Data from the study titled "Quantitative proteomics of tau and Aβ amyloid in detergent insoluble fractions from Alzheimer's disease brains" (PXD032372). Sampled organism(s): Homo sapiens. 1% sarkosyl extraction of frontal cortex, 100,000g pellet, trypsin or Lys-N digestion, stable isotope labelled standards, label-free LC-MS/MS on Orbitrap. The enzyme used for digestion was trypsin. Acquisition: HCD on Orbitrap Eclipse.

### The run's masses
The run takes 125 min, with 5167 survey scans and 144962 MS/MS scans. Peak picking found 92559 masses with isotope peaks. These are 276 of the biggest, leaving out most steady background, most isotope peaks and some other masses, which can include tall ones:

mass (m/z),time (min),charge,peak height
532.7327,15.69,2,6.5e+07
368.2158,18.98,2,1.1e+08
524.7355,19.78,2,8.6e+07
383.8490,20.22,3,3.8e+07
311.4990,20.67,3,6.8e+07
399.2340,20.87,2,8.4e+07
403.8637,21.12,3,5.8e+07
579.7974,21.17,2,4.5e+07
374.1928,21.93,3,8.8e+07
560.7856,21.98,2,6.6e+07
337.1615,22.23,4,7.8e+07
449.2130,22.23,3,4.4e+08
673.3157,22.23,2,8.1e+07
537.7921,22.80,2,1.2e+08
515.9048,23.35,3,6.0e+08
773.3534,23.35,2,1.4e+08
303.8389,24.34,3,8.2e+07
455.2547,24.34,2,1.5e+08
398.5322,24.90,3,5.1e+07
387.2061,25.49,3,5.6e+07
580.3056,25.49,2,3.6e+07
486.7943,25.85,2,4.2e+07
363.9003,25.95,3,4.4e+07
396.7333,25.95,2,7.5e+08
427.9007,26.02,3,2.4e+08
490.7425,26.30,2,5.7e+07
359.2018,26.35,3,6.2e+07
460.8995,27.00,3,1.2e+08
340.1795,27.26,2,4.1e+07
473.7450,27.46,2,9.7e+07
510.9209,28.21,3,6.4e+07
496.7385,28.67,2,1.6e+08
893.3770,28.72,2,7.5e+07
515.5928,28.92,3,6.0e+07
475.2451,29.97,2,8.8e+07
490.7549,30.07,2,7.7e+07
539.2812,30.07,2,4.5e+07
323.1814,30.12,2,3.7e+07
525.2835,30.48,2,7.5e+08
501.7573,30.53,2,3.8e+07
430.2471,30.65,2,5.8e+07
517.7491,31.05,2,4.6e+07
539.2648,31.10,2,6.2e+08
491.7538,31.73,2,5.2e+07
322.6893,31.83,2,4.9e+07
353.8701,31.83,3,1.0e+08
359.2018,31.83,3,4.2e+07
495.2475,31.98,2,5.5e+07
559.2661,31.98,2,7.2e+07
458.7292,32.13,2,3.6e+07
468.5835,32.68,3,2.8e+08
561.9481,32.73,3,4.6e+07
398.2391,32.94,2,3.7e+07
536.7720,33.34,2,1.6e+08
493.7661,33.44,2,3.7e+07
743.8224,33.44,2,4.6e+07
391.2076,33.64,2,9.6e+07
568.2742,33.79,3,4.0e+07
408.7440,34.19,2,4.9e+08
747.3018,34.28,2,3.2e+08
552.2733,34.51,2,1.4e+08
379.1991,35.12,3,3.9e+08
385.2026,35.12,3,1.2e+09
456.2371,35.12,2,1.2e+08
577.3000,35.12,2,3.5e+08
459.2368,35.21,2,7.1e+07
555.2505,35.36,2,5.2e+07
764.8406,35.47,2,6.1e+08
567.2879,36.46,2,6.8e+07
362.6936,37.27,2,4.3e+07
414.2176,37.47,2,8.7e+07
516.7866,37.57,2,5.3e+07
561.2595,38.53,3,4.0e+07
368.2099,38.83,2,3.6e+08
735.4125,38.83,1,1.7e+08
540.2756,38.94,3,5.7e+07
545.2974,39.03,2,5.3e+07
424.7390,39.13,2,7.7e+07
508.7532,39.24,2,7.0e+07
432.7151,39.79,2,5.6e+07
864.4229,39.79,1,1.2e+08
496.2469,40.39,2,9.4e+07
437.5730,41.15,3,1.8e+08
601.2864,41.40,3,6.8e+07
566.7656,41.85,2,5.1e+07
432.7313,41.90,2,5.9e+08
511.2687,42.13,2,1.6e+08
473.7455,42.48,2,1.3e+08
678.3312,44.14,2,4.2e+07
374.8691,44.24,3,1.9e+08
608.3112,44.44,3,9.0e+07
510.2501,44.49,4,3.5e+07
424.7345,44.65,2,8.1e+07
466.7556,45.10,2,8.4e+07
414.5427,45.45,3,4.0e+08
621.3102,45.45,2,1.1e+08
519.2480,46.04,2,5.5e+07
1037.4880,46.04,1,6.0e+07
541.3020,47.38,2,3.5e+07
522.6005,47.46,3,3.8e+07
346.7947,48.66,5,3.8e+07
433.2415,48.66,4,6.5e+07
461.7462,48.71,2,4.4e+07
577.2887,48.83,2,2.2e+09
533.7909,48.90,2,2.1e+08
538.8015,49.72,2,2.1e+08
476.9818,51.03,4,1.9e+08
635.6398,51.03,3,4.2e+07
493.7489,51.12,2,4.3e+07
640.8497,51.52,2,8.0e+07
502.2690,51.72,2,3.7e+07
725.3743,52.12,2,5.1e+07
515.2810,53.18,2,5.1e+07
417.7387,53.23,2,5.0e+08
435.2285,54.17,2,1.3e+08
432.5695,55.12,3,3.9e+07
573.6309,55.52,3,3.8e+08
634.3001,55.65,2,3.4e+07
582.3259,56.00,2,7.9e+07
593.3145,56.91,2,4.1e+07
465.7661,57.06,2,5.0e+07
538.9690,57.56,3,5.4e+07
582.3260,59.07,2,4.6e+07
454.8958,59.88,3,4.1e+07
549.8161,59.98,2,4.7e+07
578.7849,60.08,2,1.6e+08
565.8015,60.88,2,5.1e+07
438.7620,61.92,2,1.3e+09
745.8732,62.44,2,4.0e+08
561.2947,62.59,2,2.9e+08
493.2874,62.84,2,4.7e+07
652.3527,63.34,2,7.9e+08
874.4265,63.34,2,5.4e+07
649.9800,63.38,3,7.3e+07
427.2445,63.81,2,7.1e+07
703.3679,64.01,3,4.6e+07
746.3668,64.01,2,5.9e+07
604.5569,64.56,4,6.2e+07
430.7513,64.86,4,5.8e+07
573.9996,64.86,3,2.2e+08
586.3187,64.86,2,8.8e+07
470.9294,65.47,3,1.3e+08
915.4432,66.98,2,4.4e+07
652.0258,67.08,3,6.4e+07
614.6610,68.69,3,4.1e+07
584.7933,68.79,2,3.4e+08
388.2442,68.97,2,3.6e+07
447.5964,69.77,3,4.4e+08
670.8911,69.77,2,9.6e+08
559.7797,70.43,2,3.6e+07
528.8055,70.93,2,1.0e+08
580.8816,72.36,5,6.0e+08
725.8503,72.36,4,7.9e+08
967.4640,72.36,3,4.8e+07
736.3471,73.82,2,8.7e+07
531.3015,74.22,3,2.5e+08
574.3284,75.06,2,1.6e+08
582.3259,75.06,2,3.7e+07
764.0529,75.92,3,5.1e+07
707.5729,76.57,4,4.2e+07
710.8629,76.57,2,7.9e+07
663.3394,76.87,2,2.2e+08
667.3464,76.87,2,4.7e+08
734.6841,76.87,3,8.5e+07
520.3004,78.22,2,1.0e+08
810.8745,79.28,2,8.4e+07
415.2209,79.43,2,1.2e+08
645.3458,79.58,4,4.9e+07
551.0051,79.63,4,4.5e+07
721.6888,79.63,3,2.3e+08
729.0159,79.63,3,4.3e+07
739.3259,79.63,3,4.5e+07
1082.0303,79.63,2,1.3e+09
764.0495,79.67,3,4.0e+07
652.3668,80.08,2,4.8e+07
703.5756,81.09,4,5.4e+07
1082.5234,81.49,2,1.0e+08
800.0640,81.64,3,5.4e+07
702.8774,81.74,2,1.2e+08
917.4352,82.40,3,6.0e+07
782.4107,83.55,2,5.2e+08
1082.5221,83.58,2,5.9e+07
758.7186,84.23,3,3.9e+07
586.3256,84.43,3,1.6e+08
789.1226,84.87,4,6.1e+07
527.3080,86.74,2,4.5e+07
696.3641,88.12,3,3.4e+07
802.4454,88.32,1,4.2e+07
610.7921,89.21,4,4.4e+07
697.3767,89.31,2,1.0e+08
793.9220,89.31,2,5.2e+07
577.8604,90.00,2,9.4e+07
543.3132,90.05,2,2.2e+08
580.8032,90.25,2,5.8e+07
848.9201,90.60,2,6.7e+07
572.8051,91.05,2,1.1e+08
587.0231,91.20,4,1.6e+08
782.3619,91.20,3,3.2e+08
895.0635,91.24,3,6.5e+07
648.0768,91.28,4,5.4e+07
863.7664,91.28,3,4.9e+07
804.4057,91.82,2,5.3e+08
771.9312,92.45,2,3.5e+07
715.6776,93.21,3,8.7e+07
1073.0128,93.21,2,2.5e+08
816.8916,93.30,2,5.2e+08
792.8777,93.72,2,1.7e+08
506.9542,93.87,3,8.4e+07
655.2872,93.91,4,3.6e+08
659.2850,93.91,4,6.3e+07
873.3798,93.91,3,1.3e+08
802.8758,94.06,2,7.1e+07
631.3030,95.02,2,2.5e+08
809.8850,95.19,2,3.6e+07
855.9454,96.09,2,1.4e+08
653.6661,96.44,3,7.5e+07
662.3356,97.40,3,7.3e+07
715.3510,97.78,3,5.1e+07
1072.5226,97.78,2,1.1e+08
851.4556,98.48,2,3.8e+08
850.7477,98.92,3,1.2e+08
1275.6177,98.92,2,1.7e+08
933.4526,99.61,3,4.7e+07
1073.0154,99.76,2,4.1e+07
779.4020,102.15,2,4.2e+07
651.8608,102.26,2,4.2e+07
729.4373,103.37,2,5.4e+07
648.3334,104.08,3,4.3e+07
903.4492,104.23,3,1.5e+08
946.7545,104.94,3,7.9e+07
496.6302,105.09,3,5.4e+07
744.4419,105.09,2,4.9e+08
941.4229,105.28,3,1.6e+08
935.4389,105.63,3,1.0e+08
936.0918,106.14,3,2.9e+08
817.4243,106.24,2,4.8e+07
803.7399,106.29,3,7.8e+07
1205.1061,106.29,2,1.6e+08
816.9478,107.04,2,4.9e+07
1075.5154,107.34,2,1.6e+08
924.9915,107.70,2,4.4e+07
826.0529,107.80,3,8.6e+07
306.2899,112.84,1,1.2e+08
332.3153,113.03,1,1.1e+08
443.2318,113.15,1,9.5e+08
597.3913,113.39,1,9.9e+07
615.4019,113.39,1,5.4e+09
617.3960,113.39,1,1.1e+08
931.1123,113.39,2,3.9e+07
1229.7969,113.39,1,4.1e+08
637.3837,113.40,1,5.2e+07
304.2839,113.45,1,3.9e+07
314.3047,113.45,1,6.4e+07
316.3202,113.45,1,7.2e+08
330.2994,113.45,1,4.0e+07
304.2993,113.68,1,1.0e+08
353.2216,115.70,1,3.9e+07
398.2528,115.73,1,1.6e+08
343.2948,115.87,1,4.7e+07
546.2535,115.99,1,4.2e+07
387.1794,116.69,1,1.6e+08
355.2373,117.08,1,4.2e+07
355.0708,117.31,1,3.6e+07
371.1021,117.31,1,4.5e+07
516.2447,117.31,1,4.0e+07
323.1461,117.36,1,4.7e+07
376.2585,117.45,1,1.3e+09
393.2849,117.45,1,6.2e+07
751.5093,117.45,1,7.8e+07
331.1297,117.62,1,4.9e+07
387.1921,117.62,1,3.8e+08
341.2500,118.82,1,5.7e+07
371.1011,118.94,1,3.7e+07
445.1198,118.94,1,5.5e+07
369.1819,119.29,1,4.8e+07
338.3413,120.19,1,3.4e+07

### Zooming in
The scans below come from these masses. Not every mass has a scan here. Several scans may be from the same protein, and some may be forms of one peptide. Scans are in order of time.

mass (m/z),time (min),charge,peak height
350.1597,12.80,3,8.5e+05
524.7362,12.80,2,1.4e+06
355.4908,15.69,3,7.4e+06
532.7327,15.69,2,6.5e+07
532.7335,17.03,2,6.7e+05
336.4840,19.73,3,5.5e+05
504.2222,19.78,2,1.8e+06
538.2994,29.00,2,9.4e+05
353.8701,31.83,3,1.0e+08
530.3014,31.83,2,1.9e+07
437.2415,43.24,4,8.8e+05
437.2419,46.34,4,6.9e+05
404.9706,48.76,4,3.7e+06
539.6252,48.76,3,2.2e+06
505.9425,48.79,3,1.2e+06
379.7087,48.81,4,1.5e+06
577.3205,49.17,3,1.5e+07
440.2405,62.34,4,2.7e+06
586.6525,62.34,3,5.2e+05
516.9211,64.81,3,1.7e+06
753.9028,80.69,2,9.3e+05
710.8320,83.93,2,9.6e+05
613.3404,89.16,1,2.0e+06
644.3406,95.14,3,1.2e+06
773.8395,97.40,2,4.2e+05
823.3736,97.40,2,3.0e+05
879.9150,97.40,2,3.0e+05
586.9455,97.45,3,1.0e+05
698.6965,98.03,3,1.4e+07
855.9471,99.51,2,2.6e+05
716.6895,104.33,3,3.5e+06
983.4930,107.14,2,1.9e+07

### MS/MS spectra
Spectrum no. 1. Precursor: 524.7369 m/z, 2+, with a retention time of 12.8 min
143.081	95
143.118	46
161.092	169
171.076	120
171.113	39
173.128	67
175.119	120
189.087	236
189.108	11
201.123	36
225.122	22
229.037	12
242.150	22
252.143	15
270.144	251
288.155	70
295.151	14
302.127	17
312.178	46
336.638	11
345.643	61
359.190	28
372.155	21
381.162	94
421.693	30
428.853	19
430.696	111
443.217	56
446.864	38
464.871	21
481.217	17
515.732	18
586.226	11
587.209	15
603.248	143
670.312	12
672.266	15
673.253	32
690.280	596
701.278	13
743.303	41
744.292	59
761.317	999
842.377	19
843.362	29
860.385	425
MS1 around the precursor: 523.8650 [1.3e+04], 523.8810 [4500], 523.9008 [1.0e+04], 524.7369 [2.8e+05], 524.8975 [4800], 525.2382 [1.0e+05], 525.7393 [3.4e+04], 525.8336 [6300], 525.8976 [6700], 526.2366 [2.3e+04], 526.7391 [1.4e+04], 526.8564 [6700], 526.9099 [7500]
Assigned peaks:
143.118,internal-VA-28
161.092,a2
171.076,b2-18
171.113,internal-VA
173.128,internal-TV-28
175.119,y1
189.087,b2
201.123,internal-TV
270.144,b3-18
288.155,b3
295.151,y2-17
302.127,y4^2+
312.178,y2
336.638,y5-18^2+
345.643,y5^2+
359.190,b4
372.155,y6-18^2+
381.162,y6^2+
421.693,y7-18^2+
430.696,y7^2+
443.217,y3
481.217,y8^2+
515.732,precursor-18^2+
586.226,y4-17
603.248,y4
672.266,y5-18
673.253,y5-17
690.280,y5
743.303,y6-18
744.292,y6-17
761.317,y6
842.377,y7-18
843.362,y7-17
860.385,y7
ID: STVASC(+57.02)MHR
Estimated probability: 99%
Lower-ranked matches: -
Source protein: Calcium/calmodulin-dependent protein kinase type II subunit alpha (CAMK2A, Q9UQM7)

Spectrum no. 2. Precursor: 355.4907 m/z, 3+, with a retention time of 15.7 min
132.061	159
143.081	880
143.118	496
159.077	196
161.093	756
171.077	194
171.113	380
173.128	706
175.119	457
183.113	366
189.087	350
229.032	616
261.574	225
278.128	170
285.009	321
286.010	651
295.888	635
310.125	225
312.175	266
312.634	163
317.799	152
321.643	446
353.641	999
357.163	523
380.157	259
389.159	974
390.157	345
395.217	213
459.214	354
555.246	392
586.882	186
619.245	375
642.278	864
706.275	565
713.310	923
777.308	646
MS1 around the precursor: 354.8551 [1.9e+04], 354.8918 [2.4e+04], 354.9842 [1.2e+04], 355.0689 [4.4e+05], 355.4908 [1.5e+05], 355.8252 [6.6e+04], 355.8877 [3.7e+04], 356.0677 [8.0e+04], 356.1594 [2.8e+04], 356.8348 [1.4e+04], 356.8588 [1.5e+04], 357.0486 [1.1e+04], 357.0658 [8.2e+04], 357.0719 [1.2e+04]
Compared with scan 1, the neutral mass is about 15.99 Da heavier. The peaks in common include scan 1's b2, y1 and y2. Moved by the same mass, divided by the ion's charge: scan 1's y3 to 459.214, y4 to 619.245, y4^2+ to 310.125, y5 to 706.275, y5^2+ to 353.641.
Assigned peaks:
161.093,a2
171.077,b2-18
175.119,y1
189.087,b2
278.128,y4-64^2+
310.125,y4^2+
312.175,y2
321.643,y5-64^2+
353.641,y5^2+
357.163,y6-64^2+
380.157,y6-18^2+
389.159,y6^2+
395.217,y3-64
459.214,y3
555.246,y4-64
619.245,y4
642.278,y5-64
706.275,y5
713.310,y6-64
777.308,y6
ID: STVASC(+57.02)M(+15.99)HR
Estimated probability: 99%
Lower-ranked matches: -
Source protein: Calcium/calmodulin-dependent protein kinase type II subunit alpha (CAMK2A, Q9UQM7)

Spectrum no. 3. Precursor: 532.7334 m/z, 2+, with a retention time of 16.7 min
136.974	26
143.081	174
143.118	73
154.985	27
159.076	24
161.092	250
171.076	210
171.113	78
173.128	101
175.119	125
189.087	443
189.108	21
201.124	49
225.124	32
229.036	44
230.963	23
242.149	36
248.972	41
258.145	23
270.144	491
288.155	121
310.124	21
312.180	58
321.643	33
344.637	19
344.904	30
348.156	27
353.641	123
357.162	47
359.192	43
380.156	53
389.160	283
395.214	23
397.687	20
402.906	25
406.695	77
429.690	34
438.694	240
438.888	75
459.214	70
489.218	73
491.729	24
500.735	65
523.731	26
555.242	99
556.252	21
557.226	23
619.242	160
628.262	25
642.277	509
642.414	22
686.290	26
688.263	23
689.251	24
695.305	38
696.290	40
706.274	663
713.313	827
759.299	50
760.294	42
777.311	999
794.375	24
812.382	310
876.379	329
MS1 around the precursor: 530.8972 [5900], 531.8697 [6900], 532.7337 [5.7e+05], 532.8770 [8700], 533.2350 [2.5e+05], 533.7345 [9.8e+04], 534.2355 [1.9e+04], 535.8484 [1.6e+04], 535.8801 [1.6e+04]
Same neutral mass as scan 2, at another charge. Recurring here: that scan's y2, y3, y4, y4^2+, y5, y5^2+, y6 and y6^2+.
Assigned peaks:
143.118,internal-VA-28
159.076,internal-AS
161.092,a2
171.076,b2-18
171.113,internal-VA
173.128,internal-TV-28
175.119,y1
189.087,b2
201.124,internal-TV
258.145,internal-VAS
270.144,b3-18
288.155,b3
310.124,y4^2+
312.180,y2
321.643,y5-64^2+
344.637,y5-18^2+
353.641,y5^2+
357.162,y6-64^2+
359.192,b4
380.156,y6-18^2+
389.160,y6^2+
395.214,y3-64
406.695,y7-64^2+
429.690,y7-18^2+
438.694,y7^2+
459.214,y3
489.218,y8^2+
500.735,precursor-64^2+
523.731,precursor-18^2+
555.242,y4-64
619.242,y4
642.277,y5-64
688.263,y5-18
689.251,y5-17
706.274,y5
713.313,y6-64
759.299,y6-18
777.311,y6
812.382,y7-64
876.379,y7
ID: STVASC(+57.02)M(+15.99)HR
Estimated probability: 99%
Lower-ranked matches: -
Source protein: Calcium/calmodulin-dependent protein kinase type II subunit alpha (CAMK2A, Q9UQM7)

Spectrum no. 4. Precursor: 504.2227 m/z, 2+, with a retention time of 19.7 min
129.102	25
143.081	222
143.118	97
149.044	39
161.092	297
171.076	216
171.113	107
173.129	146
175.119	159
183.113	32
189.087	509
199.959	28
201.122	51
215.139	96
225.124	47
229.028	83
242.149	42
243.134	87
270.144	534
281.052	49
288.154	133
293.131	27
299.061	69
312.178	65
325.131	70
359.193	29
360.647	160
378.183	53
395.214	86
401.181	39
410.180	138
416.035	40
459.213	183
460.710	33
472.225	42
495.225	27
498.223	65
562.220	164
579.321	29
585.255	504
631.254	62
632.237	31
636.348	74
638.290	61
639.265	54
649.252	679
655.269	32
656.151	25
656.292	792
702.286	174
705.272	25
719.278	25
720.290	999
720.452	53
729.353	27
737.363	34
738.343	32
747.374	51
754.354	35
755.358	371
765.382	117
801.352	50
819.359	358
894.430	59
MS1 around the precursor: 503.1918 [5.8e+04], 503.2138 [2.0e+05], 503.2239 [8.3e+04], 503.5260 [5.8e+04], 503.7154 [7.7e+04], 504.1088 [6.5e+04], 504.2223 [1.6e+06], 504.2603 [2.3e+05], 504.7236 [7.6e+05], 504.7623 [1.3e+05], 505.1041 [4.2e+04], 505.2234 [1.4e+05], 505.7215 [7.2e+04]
Compared with scan 2, the neutral mass is about 57.02 Da lighter. Recurring here: that scan's b2, y1, y2 and y3. Shifted by that mass, divided by the ion's charge: scan 2's y4 to 562.220, y5 to 649.252, y5^2+ to 325.131, y6 to 720.290, y6^2+ to 360.647.
Assigned peaks:
143.118,internal-VA-28
161.092,a2
171.076,b2-18
171.113,internal-VA
173.129,internal-TV-28
175.119,y1
183.113,internal-TV-18
189.087,b2
201.122,internal-TV
270.144,b3-18
288.154,b3
293.131,y5-64^2+
312.178,y2
325.131,y5^2+
359.193,b4
360.647,y6^2+
378.183,y7-64^2+
395.214,y3-64
401.181,y7-18^2+
410.180,y7^2+
459.213,y3
460.710,y8^2+
472.225,precursor-64^2+
495.225,precursor-18^2+
498.223,y4-64
562.220,y4
585.255,y5-64
632.237,y5-17
649.252,y5
656.292,y6-64
702.286,y6-18
720.290,y6
755.358,y7-64
801.352,y7-18
819.359,y7
ID: STVASCM(+15.99)HR
Estimated probability: 99%
Lower-ranked matches: -
Source protein: Calcium/calmodulin-dependent protein kinase type II subunit alpha (CAMK2A, Q9UQM7)

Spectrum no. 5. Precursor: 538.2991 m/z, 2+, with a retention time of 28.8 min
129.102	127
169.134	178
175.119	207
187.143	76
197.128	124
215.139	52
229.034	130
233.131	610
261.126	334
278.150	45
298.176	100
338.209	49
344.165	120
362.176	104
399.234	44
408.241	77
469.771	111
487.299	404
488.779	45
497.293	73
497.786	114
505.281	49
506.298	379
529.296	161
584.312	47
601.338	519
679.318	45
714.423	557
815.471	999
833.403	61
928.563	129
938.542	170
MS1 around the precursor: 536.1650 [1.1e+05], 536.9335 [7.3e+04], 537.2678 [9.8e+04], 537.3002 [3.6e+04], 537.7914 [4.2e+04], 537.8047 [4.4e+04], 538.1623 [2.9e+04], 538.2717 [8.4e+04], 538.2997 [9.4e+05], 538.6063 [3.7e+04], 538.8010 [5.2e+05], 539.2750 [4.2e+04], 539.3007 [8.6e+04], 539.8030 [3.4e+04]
Assigned peaks:
175.119,y1
187.143,internal-LT-28
197.128,b2-64
215.139,internal-LT
233.131,a2
261.126,b2
298.176,b3-64
344.165,b3-18
362.176,b3
399.234,y7-18^2+
408.241,y7^2+
487.299,y4
506.298,precursor-64^2+
529.296,precursor-18^2+
584.312,y5-17
601.338,y5
714.423,y6
815.471,y7
928.563,y8
ID: M(+15.99)LTINPSKR
Estimated probability: 99%
Lower-ranked matches: -
Source protein: Calcium/calmodulin-dependent protein kinase type II subunit alpha (CAMK2A, Q9UQM7)

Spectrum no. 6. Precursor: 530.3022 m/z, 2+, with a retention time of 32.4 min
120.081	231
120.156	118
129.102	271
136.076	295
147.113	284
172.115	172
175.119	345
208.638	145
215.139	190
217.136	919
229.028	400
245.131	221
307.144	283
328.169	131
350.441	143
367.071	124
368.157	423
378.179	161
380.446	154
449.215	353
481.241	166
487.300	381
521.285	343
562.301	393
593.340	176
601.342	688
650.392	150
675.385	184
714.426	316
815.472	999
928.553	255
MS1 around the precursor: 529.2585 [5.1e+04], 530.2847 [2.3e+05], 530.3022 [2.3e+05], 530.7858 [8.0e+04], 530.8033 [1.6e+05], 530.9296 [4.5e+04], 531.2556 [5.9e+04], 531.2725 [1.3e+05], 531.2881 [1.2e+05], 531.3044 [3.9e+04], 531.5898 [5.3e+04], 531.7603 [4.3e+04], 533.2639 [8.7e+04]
Against scan 5, the neutral mass is about 15.99 Da lighter. Recurring here: scan 5's y1, y4, y5, y6, y7 and y8. Shifted by that mass: that scan's b2 to 245.131.
Assigned peaks:
175.119,y1
215.139,internal-LT
217.136,a2
245.131,b2
328.169,b3-18
487.300,y4
601.342,y5
714.426,y6
815.472,y7
928.553,y8
ID: MLTINPSKR
Estimated probability: 99%
Lower-ranked matches: -
Source protein: Calcium/calmodulin-dependent protein kinase type II subunit alpha (CAMK2A, Q9UQM7)
Apparently also in the isolation window: QQQLLAAC(+57.02)K, charge 2, m/z 530.28; its peaks: y1 147.113, y2 307.144, y3 378.179, y4 449.215, y5 562.301, y6 675.385

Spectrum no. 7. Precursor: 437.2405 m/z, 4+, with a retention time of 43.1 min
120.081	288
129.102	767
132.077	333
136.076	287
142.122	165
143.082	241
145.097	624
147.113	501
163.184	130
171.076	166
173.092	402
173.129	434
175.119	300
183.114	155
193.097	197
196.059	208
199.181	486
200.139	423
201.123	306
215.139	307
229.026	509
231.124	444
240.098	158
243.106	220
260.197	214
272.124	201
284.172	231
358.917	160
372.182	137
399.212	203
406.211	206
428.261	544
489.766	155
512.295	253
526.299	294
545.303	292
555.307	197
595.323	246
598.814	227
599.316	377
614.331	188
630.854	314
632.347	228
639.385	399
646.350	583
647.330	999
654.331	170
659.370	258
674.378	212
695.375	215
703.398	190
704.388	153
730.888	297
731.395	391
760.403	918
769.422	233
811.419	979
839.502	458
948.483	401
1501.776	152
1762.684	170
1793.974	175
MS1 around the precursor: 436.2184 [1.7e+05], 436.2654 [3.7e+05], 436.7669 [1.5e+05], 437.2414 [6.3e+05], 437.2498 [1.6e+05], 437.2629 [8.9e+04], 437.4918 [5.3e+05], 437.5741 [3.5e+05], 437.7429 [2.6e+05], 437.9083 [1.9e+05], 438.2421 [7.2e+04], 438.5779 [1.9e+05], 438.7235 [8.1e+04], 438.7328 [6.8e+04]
Assigned peaks:
175.119,y1
215.139,b2
399.212,y3
406.211,y6^2+
512.295,y4
595.323,y9^2+
630.854,y10^2+
674.378,b12^2+
695.375,y11^2+
730.888,y12^2+
731.395,y12^2+ M+1
811.419,y6
948.483,y7
ID: ITAAEALKHPW(+15.99)ISHR
Estimated probability: 45%
Lower-ranked matches: ITAAEALKHP(+15.99)WISHR (30%); none of these (25%)
Source protein: Calcium/calmodulin-dependent protein kinase type II subunit alpha (CAMK2A, Q9UQM7), if the peptide is right

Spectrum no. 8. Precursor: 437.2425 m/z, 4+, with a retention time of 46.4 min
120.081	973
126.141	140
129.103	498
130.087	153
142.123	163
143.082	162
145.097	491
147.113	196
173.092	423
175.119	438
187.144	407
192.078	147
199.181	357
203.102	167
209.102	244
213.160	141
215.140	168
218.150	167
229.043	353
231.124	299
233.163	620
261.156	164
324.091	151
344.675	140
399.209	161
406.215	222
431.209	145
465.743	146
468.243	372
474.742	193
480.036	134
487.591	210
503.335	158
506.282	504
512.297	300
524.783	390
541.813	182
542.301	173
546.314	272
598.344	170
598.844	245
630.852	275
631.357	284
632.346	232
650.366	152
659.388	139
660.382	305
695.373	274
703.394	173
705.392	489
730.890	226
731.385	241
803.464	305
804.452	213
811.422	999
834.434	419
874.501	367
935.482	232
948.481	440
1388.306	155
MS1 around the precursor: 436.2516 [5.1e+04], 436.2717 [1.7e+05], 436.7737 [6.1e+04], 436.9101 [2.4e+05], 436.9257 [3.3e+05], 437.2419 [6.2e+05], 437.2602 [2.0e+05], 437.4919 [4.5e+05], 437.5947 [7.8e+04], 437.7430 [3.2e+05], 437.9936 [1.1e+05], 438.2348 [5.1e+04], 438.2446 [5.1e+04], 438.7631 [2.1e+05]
Assigned peaks:
175.119,y1
187.144,a2
215.140,b2
399.209,y3
406.215,y6^2+
465.743,y7-18^2+
468.243,b5-18
474.742,y7^2+
512.297,y4
630.852,y10^2+
631.357,y10^2+ M+1
695.373,y11^2+
730.890,y12^2+
731.385,y12^2+ M+1
811.422,y6
948.481,y7
ID: ITAAEALKHPW(+15.99)ISHR
Estimated probability: 45%
Lower-ranked matches: ITAAEALKHP(+15.99)WISHR (30%); none of these (25%)
Source protein: Calcium/calmodulin-dependent protein kinase type II subunit alpha (CAMK2A, Q9UQM7), if the peptide is right

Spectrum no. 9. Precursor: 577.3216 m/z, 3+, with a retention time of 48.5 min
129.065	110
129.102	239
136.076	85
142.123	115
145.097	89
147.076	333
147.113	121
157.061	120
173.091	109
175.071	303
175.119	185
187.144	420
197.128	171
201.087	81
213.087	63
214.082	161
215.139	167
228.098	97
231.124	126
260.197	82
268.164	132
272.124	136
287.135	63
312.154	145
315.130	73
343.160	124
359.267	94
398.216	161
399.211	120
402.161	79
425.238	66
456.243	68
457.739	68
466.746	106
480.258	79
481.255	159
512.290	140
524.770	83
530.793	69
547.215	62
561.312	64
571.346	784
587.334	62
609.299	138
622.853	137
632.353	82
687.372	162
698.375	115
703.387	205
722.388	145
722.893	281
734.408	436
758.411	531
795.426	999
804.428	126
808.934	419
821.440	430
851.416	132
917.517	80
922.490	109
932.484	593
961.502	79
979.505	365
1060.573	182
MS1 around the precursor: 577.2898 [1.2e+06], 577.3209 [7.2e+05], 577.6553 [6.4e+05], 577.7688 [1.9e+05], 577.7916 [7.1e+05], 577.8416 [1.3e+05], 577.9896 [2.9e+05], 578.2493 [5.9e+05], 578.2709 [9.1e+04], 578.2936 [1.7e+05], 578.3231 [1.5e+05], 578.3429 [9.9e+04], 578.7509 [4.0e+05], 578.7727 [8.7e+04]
Assigned peaks:
145.097,internal-TA-28
173.091,internal-TA
175.119,y1
187.144,a2
197.128,b2-18
201.087,internal-AE
215.139,b2
268.164,b3-18
272.124,internal-AAE
343.160,internal-AAEA
398.216,y6^2+
399.211,y3
457.739,y7-18^2+
466.746,y7^2+
512.290,y4
530.793,y8^2+
587.334,y9^2+
622.853,y10^2+
687.372,y11^2+
698.375,y5
722.893,y12^2+
758.411,y13^2+
795.426,y6
808.934,y14^2+
917.517,b9-18
932.484,y7
1060.573,y8
ID: ITAAEALKHPWISHR
Estimated probability: 99%
Lower-ranked matches: -
Source protein: Calcium/calmodulin-dependent protein kinase type II subunit alpha (CAMK2A, Q9UQM7)
Apparently also in the isolation window: SSGTSYPDVLK, charge 2, m/z 577.29; its peaks: y1 147.113, b2 175.071, y2 260.197, y3 359.267, y5 571.346, y6 734.408, y7 821.440, y8 922.490, y9 979.505

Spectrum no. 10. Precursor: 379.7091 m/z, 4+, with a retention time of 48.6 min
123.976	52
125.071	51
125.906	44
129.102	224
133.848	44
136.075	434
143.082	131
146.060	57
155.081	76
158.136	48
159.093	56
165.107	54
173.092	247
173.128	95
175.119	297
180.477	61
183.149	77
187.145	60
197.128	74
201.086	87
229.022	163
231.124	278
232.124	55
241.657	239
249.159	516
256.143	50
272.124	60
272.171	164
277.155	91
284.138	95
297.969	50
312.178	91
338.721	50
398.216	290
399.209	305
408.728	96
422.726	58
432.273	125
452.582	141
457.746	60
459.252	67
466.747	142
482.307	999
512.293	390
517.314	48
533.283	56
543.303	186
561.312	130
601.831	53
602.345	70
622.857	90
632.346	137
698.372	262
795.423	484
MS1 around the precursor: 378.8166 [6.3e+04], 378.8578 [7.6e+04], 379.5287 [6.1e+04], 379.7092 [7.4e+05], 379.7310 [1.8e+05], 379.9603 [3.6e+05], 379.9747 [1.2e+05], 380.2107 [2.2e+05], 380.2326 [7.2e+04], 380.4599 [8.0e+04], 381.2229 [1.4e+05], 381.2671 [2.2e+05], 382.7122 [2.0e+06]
Against scan 9, this peptide measures about 214.14 Da lighter. The peaks in common include scan 9's y1, y3, y4, y5, y6, y6^2+, y7^2+ and y10^2+.
Assigned peaks:
125.071,b2-18
143.082,b2
159.093,Imm-W
175.119,y1
272.124,b3
312.178,y2
398.216,y6^2+
399.209,y3
466.747,y7^2+
512.293,y4
622.857,y10^2+
698.372,y5
795.423,y6
ID: AAEALKHPWISHR
Estimated probability: 99%
Lower-ranked matches: -
Source protein: Calcium/calmodulin-dependent protein kinase type II subunit alpha (CAMK2A, Q9UQM7)

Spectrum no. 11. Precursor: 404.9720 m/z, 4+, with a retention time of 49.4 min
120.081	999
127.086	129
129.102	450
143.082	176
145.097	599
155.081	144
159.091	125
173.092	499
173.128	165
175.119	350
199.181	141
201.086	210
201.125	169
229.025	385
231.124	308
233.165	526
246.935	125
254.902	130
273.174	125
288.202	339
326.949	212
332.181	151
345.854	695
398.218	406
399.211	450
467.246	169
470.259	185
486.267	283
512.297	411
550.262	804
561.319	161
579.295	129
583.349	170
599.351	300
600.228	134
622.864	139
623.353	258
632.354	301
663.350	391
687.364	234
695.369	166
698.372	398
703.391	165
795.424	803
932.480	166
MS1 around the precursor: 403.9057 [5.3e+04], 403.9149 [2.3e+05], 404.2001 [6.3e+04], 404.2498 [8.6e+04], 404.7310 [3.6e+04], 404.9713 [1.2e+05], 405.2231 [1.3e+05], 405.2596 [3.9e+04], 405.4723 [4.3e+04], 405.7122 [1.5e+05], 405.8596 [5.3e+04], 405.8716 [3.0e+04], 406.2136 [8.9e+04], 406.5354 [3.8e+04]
Compared with scan 10, the neutral mass is about 101.05 Da heavier. The peaks in common include scan 10's y1, y3, y4, y5, y6, y6^2+ and y10^2+.
Assigned peaks:
145.097,a2
155.081,b2-18
159.091,Imm-W
173.092,b2
175.119,y1
398.218,y6^2+
399.211,y3
512.297,y4
622.864,y10^2+
687.364,y11^2+
698.372,y5
795.424,y6
932.480,y7
ID: TAAEALKHPWISHR
Estimated probability: 99%
Lower-ranked matches: -
Source protein: Calcium/calmodulin-dependent protein kinase type II subunit alpha (CAMK2A, Q9UQM7)

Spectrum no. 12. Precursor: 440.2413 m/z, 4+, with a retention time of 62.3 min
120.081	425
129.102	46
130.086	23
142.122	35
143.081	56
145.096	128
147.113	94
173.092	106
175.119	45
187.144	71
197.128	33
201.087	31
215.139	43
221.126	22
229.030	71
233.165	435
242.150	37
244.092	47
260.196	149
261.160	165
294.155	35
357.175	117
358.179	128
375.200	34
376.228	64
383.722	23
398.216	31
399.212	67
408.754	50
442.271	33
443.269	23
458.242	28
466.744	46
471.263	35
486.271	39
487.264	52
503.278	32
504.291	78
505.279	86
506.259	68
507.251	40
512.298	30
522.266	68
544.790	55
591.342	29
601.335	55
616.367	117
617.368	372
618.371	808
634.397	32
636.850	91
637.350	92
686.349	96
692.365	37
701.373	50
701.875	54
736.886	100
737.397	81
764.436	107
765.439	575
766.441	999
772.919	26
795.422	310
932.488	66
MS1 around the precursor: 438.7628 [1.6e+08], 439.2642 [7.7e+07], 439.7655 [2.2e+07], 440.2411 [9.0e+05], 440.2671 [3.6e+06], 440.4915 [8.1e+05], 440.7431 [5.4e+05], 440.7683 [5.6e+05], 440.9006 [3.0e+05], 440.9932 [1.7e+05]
Against scan 9, the neutral mass is about 27.99 Da heavier. Recurring here: scan 9's b2, y1, y3, y4, y6, y6^2+, y7 and y7^2+. Moved by the same mass, divided by the ion's charge: that scan's y8^2+ to 544.790, y9^2+ to 601.335, y10^2+ to 636.850, y11^2+ to 701.373, y12^2+ to 736.886.
Assigned peaks:
175.119,y1
187.144,a2
197.128,b2-18
215.139,b2
398.216,y6^2+
399.212,y3
458.242,y7-17^2+
466.744,y7^2+
512.298,y4
544.790,y8^2+
601.335,y9^2+
636.850,y10^2+
637.350,y10^2+ M+1
692.365,y11-18^2+
701.373,y11^2+
701.875,y11^2+ M+1
736.886,y12^2+
795.422,y6
932.488,y7
ID: ITAAEALK(+27.99)HPWISHR
Estimated probability: 90%
Lower-ranked matches: -
Source protein: Calcium/calmodulin-dependent protein kinase type II subunit alpha (CAMK2A, Q9UQM7)

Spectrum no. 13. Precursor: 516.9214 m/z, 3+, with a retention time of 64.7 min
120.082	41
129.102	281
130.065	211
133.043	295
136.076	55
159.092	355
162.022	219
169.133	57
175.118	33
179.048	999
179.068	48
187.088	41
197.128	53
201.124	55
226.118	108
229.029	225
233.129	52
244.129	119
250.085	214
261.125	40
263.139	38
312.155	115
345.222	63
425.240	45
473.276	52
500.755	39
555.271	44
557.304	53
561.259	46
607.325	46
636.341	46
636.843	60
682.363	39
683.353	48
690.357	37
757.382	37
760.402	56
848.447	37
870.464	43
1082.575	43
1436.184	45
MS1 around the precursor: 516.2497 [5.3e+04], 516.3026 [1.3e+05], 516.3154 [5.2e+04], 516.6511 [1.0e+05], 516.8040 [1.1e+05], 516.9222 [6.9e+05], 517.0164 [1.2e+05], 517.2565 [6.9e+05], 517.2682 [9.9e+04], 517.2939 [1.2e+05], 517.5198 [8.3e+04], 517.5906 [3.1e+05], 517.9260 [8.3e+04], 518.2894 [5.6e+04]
Assigned peaks:
133.043,Imm-C(cam)
136.076,Imm-Y
159.092,Imm-W
169.133,internal-PV-28
179.048,y1
197.128,internal-PV
226.118,b2-18
233.129,internal-PY-28
244.129,b2
250.085,y2
261.125,internal-PY
312.155,internal-PVD
425.240,internal-PVDI
500.755,b9^2+
557.304,b10^2+
561.259,b5
ID: KDPYGKPVDIWAC(+57.02)
Estimated probability: 50%
Lower-ranked matches: KDPYGKPVDLWAC(+57.02) (50%)
Source protein: Calcium/calmodulin-dependent protein kinase type II subunit alpha (CAMK2A, Q9UQM7) (or a close relative)

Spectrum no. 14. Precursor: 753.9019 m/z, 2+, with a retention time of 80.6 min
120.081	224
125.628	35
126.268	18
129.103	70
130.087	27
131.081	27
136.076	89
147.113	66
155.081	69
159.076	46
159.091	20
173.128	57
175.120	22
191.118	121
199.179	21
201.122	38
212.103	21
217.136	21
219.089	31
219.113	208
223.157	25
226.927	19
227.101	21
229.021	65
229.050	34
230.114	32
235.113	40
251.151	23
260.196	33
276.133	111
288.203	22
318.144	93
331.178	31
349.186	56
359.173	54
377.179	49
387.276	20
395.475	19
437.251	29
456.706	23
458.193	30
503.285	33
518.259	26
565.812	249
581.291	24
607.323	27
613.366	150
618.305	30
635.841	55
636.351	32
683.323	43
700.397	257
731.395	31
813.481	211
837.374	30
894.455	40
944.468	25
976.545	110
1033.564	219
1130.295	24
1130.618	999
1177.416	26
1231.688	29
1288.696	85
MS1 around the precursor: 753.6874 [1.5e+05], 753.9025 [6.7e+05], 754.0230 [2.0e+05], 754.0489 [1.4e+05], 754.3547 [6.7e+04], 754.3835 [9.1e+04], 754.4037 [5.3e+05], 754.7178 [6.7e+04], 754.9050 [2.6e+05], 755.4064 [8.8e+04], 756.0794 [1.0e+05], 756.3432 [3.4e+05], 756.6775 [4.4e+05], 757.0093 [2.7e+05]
Assigned peaks:
120.081,Imm-F
131.081,internal-GT-28
136.076,Imm-Y
155.081,internal-PG
159.076,internal-GT
173.128,internal-LS-28
175.120,y1
191.118,a2
201.122,internal-LS
212.103,internal-AGT-18
219.113,b2
227.101,internal-PE
230.114,internal-AGT
276.133,b3
288.203,y2
318.144,internal-PGY
349.186,a4
359.173,b4-18
377.179,b4
387.276,y3
518.259,internal-PGYLS
565.812,y10^2+
607.323,y11-18^2+
613.366,y5
635.841,y12-18^2+
700.397,y6
813.481,y7
976.545,y8
1033.564,y9
1130.618,y10
1288.696,y12
ID: FAGTPGYLSPEVLR
Estimated probability: 99%
Lower-ranked matches: -
Source protein: Calcium/calmodulin-dependent protein kinase type II subunit alpha (CAMK2A, Q9UQM7) (or a close relative)

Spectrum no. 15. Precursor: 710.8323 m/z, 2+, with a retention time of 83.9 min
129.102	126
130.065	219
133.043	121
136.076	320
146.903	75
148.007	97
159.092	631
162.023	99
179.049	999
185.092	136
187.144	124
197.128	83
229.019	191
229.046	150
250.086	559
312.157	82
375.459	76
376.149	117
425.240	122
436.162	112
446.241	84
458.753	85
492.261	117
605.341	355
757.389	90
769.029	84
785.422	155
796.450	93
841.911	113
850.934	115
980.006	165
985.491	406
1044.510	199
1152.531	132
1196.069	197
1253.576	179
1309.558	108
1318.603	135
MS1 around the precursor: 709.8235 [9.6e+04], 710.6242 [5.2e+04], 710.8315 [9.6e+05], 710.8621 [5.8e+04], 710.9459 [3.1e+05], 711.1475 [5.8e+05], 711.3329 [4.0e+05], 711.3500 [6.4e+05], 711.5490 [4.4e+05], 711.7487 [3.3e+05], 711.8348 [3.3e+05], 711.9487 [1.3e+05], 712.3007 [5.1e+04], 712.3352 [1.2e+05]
Assigned peaks:
133.043,Imm-C(cam)
136.076,Imm-Y
159.092,Imm-W
179.049,y1
185.092,a2
197.128,internal-PV
250.086,y2
312.157,internal-PVD
376.149,b3
425.240,internal-PVDI
436.162,y3
446.241,internal-PYGK
757.389,b7
985.491,b9
ID: DPYGKPVDIWAC(+57.02)
Estimated probability: 40%
Lower-ranked matches: DPYGKPVDLWAC(+57.02) (40%); none of these (20%)
Source protein: Calcium/calmodulin-dependent protein kinase type II subunit alpha (CAMK2A, Q9UQM7) (or a close relative), if the peptide is right

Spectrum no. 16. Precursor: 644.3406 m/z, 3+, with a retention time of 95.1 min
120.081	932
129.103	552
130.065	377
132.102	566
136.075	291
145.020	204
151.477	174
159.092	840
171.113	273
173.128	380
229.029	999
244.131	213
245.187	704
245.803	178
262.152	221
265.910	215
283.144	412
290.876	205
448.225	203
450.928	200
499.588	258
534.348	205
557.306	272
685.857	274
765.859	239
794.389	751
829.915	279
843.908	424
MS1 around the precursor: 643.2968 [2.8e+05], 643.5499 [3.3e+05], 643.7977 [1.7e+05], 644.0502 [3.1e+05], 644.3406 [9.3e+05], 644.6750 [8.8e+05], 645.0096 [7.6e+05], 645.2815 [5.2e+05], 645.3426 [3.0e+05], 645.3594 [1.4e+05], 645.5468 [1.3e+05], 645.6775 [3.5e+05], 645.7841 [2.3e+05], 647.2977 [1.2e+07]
Assigned peaks:
132.102,y1
136.075,Imm-Y
159.092,Imm-W
244.131,b2
245.187,y2
557.306,b10^2+
685.857,b12^2+
765.859,b13^2+
794.389,b14^2+
843.908,b15^2+
ID: KDPYGKPVDIWAC(+57.02)GVIL
Estimated probability: 45%
Lower-ranked matches: KDPYGKPVDLWAC(+57.02)GVIL (45%)
Source protein: Calcium/calmodulin-dependent protein kinase type II subunit alpha (CAMK2A, Q9UQM7) (or a close relative)

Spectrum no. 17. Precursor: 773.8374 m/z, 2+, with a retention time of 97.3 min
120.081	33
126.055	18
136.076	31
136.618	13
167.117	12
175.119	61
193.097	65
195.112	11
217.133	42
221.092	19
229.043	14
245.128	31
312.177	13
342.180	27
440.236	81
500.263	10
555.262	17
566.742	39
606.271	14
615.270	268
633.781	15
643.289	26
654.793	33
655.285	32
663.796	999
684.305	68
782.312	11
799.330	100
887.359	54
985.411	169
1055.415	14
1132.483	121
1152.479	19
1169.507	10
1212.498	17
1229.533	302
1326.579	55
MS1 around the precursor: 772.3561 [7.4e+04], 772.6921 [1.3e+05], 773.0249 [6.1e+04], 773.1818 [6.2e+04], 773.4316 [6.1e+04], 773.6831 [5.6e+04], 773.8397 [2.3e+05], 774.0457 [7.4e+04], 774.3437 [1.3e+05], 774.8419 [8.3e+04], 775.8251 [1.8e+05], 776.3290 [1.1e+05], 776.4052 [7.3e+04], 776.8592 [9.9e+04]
Assigned peaks:
120.081,Imm-F
136.076,Imm-Y
167.117,internal-PP-28
175.119,y1
193.097,a2
195.112,internal-PP
217.133,internal-PF-28
221.092,b2
245.128,internal-PF
312.177,y2
342.180,internal-PPF
440.236,y3
555.262,y4
566.742,y8^2+
615.270,y9^2+
643.289,internal-PPFWD
654.793,y10-18^2+
655.285,y10-17^2+
663.796,y10^2+
684.305,y5
782.312,y6-17
799.330,y6
985.411,y7
1132.483,y8
1212.498,y9-17
1229.533,y9
1326.579,y10
ID: GYPPFWDEDQHR
Estimated probability: 99%
Lower-ranked matches: -
Source protein: Calcium/calmodulin-dependent protein kinase type II subunit alpha (CAMK2A, Q9UQM7) (or a close relative)

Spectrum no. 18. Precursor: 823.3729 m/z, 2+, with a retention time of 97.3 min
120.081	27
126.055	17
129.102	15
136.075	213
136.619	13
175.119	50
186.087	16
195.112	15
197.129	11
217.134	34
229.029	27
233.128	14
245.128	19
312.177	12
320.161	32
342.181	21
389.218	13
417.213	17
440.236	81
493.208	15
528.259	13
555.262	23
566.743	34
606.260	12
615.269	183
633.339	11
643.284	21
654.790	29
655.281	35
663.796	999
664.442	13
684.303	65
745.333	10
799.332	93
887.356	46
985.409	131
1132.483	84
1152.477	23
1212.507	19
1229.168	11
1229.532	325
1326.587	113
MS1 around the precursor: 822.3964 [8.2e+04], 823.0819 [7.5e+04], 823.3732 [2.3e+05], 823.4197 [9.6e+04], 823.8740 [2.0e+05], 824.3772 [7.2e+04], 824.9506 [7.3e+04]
Compared with scan 17, this peptide measures about 99.07 Da heavier. The two peak together, so the shorter may have broken off the longer in the ion source. Recurring here: scan 17's y6, y7, y8, y8^2+, y9, y9^2+, y10 and y10^2+. Shifted by that mass: scan 17's b2 to 320.161 (b3 here).
Assigned peaks:
120.081,Imm-F
129.102,a2
136.075,Imm-Y
175.119,y1
195.112,internal-PP
217.134,internal-PF-28
245.128,internal-PF
312.177,y2
320.161,b3
342.181,internal-PPF
389.218,a4
417.213,b4
440.236,y3
493.208,y7^2+
528.259,internal-PPFW
555.262,y4
566.743,y8^2+
606.260,y9-18^2+
615.269,y9^2+
643.284,internal-PPFWD
654.790,y10-18^2+
655.281,y10-17^2+
663.796,y10^2+
684.303,y5
745.333,y11^2+
799.332,y6
985.409,y7
1132.483,y8
1212.507,y9-17
1229.532,y9
1326.587,y10
ID: VGYPPFWDEDQHR
Estimated probability: 99%
Lower-ranked matches: -
Source protein: Calcium/calmodulin-dependent protein kinase type II subunit alpha (CAMK2A, Q9UQM7) (or a close relative)

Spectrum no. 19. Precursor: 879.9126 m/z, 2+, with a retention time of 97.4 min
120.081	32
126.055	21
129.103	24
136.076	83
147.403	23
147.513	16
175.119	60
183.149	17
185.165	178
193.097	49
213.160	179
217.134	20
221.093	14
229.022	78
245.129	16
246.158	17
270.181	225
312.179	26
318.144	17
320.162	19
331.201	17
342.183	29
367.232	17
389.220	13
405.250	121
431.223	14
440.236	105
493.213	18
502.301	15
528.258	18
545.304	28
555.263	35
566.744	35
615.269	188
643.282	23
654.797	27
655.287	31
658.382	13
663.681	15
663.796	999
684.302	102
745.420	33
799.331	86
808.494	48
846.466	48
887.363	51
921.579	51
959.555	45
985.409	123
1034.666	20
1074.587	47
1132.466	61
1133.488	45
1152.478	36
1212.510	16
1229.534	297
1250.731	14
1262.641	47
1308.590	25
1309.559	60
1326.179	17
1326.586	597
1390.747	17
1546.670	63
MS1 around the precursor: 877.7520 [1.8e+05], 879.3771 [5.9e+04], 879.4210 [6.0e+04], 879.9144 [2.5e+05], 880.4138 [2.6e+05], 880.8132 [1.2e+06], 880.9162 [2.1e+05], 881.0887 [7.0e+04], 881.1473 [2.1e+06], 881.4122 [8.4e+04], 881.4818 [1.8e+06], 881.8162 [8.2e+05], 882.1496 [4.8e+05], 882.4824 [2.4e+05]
Relative to scan 18, the neutral mass is about 113.08 Da heavier. The two peak together, so the shorter may have broken off the longer in the ion source. Shared peaks include that scan's y6, y7, y7^2+, y8^2+, y9, y9^2+, y10 and y10^2+.
Assigned peaks:
120.081,Imm-F
136.076,Imm-Y
175.119,y1
185.165,a2
193.097,internal-GY-28
213.160,b2
217.134,internal-PF-28
221.093,internal-GY
245.129,internal-PF
270.181,b3
312.179,y2
318.144,internal-GYP
320.162,internal-VGY
342.183,internal-PPF
440.236,y3
493.213,y7^2+
528.258,internal-PPFW
555.263,y4
566.744,y8^2+
615.269,y9^2+
643.282,internal-PPFWD
654.797,y10-18^2+
655.287,y10-17^2+
663.796,y10^2+
684.302,y5
799.331,y6
985.409,y7
1212.510,y9-17
1229.534,y9
1309.559,y10-17
1326.586,y10
1546.670,y12
ID: LVGYPPFWDEDQHR
Estimated probability: 99%
Lower-ranked matches: -
Source protein: Calcium/calmodulin-dependent protein kinase type II subunit alpha (CAMK2A, Q9UQM7) (or a close relative)

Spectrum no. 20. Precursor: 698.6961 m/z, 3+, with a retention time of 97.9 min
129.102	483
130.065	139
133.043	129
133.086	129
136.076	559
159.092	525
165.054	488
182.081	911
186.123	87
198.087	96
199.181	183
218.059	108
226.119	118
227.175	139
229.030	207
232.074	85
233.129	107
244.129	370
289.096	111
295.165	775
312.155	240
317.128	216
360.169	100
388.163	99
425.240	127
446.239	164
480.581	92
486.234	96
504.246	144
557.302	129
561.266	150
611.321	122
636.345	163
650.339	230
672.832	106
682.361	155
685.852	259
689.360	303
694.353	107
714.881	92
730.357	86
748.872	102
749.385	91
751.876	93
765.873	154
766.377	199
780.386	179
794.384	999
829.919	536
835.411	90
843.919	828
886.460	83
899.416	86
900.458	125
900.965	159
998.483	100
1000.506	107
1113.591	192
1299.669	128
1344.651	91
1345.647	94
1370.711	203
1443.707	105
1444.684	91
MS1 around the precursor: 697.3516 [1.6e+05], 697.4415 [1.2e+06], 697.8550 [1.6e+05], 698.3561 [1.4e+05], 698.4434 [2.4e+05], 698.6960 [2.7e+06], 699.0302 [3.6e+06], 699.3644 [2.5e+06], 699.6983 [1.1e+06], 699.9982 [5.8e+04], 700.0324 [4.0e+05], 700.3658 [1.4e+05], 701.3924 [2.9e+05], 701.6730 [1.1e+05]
Assigned peaks:
133.043,Imm-C(cam)
136.076,Imm-Y
159.092,Imm-W
182.081,y1
186.123,internal-GK
199.181,internal-IL-28
218.059,internal-C(+57.02)G
226.119,b2-18
227.175,internal-IL
232.074,internal-AC(+57.02)
244.129,b2
289.096,internal-AC(+57.02)G
295.165,y2
312.155,internal-PVD
317.128,internal-C(+57.02)GV
388.163,internal-AC(+57.02)GV
425.240,internal-PVDI
446.239,internal-PYGK
486.234,b4-18
504.246,b4
557.302,b10^2+
561.266,b5
611.321,internal-PVDIW
650.339,b11^2+
685.852,b12^2+
689.360,b6
765.873,b13^2+
766.377,b13^2+ M+1
794.384,b14^2+
835.411,b15-17^2+
843.919,b15^2+
900.458,b16^2+
900.965,b16^2+ M+1
1000.506,b9
1113.591,b10
1299.669,b11
1370.711,b12
ID: KDPYGKPVDIWAC(+57.02)GVILY
Estimated probability: 50%
Lower-ranked matches: KDPYGKPVDLWAC(+57.02)GVILY (50%)
Source protein: Calcium/calmodulin-dependent protein kinase type II subunit alpha (CAMK2A, Q9UQM7) (or a close relative)

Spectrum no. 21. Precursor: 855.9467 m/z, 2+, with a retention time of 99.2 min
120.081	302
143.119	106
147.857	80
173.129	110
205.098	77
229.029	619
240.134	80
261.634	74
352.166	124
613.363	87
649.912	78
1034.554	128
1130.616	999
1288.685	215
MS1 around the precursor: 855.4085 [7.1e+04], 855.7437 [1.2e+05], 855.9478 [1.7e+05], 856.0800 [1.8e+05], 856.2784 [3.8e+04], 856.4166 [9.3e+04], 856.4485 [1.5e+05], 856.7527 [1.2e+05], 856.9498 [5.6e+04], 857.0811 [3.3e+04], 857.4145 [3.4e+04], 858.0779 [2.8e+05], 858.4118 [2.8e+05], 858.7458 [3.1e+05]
Against scan 14, the neutral mass is about 204.09 Da heavier. Recurring here: scan 14's y5, y10 and y12.
Assigned peaks:
120.081,Imm-F
205.098,b2
352.166,b3
613.363,y5
1130.616,y10
1288.685,y12
ID: FGFAGTPGYLSPEVLR
Estimated probability: 90%
Lower-ranked matches: -
Source protein: Calcium/calmodulin-dependent protein kinase type II subunit alpha (CAMK2A, Q9UQM7) (or a close relative)

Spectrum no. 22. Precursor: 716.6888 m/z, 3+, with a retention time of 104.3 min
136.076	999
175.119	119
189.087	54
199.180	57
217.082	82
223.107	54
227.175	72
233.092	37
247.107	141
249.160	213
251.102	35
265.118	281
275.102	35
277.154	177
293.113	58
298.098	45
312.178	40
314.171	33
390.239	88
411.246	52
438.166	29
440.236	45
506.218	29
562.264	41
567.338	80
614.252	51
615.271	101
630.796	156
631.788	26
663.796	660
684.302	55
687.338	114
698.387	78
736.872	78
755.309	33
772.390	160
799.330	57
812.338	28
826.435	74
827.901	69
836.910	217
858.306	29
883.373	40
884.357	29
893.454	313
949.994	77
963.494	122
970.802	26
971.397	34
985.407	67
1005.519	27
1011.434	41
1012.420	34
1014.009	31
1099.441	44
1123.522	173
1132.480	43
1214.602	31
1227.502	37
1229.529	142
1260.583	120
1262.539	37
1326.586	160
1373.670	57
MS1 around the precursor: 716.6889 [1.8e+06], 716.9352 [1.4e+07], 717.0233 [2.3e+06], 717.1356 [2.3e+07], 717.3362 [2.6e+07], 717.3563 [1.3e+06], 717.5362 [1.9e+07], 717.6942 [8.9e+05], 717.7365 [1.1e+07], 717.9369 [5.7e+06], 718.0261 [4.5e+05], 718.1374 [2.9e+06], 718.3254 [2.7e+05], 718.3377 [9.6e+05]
Compared with scan 19, the neutral mass is about 389.23 Da heavier. Recurring here: that scan's y3, y5, y6, y7, y9, y9^2+, y10 and y10^2+.
Assigned peaks:
136.076,Imm-Y
175.119,y1
199.180,internal-IL-28
227.175,internal-IL
249.160,a2
277.154,b2
312.178,y2
390.239,b3
440.236,y3
615.271,y9^2+
663.796,y10^2+
684.302,y5
799.330,y6
985.407,y7
1132.480,y8
1229.529,y9
1326.586,y10
ID: YILLVGYPPFWDEDQHR
Estimated probability: 99%
Lower-ranked matches: -
Source protein: Calcium/calmodulin-dependent protein kinase type II subunit alpha (CAMK2A, Q9UQM7) (or a close relative)

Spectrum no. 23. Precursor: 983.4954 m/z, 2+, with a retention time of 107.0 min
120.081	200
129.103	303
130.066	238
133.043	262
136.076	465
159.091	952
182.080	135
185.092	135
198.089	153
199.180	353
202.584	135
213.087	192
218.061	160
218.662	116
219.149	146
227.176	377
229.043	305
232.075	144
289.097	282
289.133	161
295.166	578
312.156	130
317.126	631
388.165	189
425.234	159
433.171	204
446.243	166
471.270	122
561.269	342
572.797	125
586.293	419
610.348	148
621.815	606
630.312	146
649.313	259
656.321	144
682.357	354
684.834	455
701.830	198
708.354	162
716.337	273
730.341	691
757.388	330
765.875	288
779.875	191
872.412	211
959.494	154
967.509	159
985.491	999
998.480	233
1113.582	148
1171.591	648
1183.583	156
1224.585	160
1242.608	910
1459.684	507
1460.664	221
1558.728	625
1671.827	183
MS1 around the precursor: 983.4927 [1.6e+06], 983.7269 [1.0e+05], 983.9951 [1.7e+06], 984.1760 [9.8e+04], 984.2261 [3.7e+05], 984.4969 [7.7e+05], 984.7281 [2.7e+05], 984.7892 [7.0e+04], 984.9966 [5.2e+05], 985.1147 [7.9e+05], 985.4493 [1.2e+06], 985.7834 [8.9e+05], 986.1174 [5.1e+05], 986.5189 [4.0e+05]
Assigned peaks:
133.043,Imm-C(cam)
136.076,Imm-Y
159.091,Imm-W
182.080,y1
185.092,a2
199.180,internal-IL-28
213.087,b2
218.061,internal-C(+57.02)G
227.176,internal-IL
232.075,internal-AC(+57.02)
289.097,internal-AC(+57.02)G
295.166,y2
312.156,internal-PVD
317.126,internal-C(+57.02)GV
388.165,internal-AC(+57.02)GV
433.171,b4
446.243,internal-PYGK
561.269,b5
586.293,b10^2+
621.815,b11^2+
682.357,internal-PVDIWA
701.830,b12^2+
730.341,b13^2+
757.388,b7
779.875,b14^2+
872.412,b8
985.491,b9
1171.591,b10
1224.585,b11-18
1242.608,b11
1459.684,b13
1558.728,b14
1671.827,b15
ID: DPYGKPVDIWAC(+57.02)GVILY
Estimated probability: 50%
Lower-ranked matches: DPYGKPVDLWAC(+57.02)GVILY (50%)
Source protein: Calcium/calmodulin-dependent protein kinase type II subunit alpha (CAMK2A, Q9UQM7) (or a close relative)

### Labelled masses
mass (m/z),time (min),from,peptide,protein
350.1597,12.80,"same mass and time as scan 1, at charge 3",STVASC(+57.02)MHR,CAMK2A
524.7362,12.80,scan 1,STVASC(+57.02)MHR,CAMK2A
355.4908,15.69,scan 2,STVASC(+57.02)M(+15.99)HR,CAMK2A
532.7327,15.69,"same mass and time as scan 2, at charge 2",STVASC(+57.02)M(+15.99)HR,CAMK2A
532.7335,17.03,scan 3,STVASC(+57.02)M(+15.99)HR,CAMK2A
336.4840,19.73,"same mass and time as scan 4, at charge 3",STVASCM(+15.99)HR,CAMK2A
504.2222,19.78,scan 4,STVASCM(+15.99)HR,CAMK2A
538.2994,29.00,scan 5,M(+15.99)LTINPSKR,CAMK2A
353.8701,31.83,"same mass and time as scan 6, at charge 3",MLTINPSKR,CAMK2A
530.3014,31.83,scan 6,MLTINPSKR,CAMK2A
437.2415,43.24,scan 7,ITAAEALKHPW(+15.99)ISHR (only a guess),"CAMK2A, if the peptide is right"
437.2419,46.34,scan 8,ITAAEALKHPW(+15.99)ISHR (only a guess),"CAMK2A, if the peptide is right"
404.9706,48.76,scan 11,TAAEALKHPWISHR,CAMK2A
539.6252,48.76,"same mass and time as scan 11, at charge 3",TAAEALKHPWISHR,CAMK2A
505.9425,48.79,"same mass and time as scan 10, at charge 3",AAEALKHPWISHR,CAMK2A
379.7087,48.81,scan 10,AAEALKHPWISHR,CAMK2A
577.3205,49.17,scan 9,ITAAEALKHPWISHR,CAMK2A
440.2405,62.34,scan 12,ITAAEALK(+27.99)HPWISHR,CAMK2A
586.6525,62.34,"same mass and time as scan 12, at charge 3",ITAAEALK(+27.99)HPWISHR,CAMK2A
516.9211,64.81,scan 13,KDPYGKPVDIWAC(+57.02) (I or L uncertain),CAMK2A (or a close relative)
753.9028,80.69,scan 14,FAGTPGYLSPEVLR,CAMK2A (or a close relative)
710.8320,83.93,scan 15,DPYGKPVDIWAC(+57.02) (only a guess),"CAMK2A (or a close relative), if the peptide is right"
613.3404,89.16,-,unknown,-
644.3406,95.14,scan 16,KDPYGKPVDIWAC(+57.02)GVIL (I or L uncertain),CAMK2A (or a close relative)
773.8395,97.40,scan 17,GYPPFWDEDQHR,CAMK2A (or a close relative)
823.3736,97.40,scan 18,VGYPPFWDEDQHR,CAMK2A (or a close relative)
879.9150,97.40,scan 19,LVGYPPFWDEDQHR,CAMK2A (or a close relative)
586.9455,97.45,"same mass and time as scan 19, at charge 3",LVGYPPFWDEDQHR,CAMK2A (or a close relative)
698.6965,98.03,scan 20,KDPYGKPVDIWAC(+57.02)GVILY (I or L uncertain),CAMK2A (or a close relative)
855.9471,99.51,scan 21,FGFAGTPGYLSPEVLR,CAMK2A (or a close relative)
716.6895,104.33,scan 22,YILLVGYPPFWDEDQHR,CAMK2A (or a close relative)
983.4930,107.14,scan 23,DPYGKPVDIWAC(+57.02)GVILY (I or L uncertain),CAMK2A (or a close relative)

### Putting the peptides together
- Scans 1, 2, 3, 4, 5, 6, 9, 10, 11, 12, 13, 14, 16, 17, 18, 19, 20, 21, 22 and 23: 15 peptides of Calcium/calmodulin-dependent protein kinase type II subunit alpha (CAMK2A, Q9UQM7). These scans cover residues 171-220 and 251-283 of its 478 residues. 10 of the peptides could also come from a close relative. Scans 7, 8 and 15 may belong here too.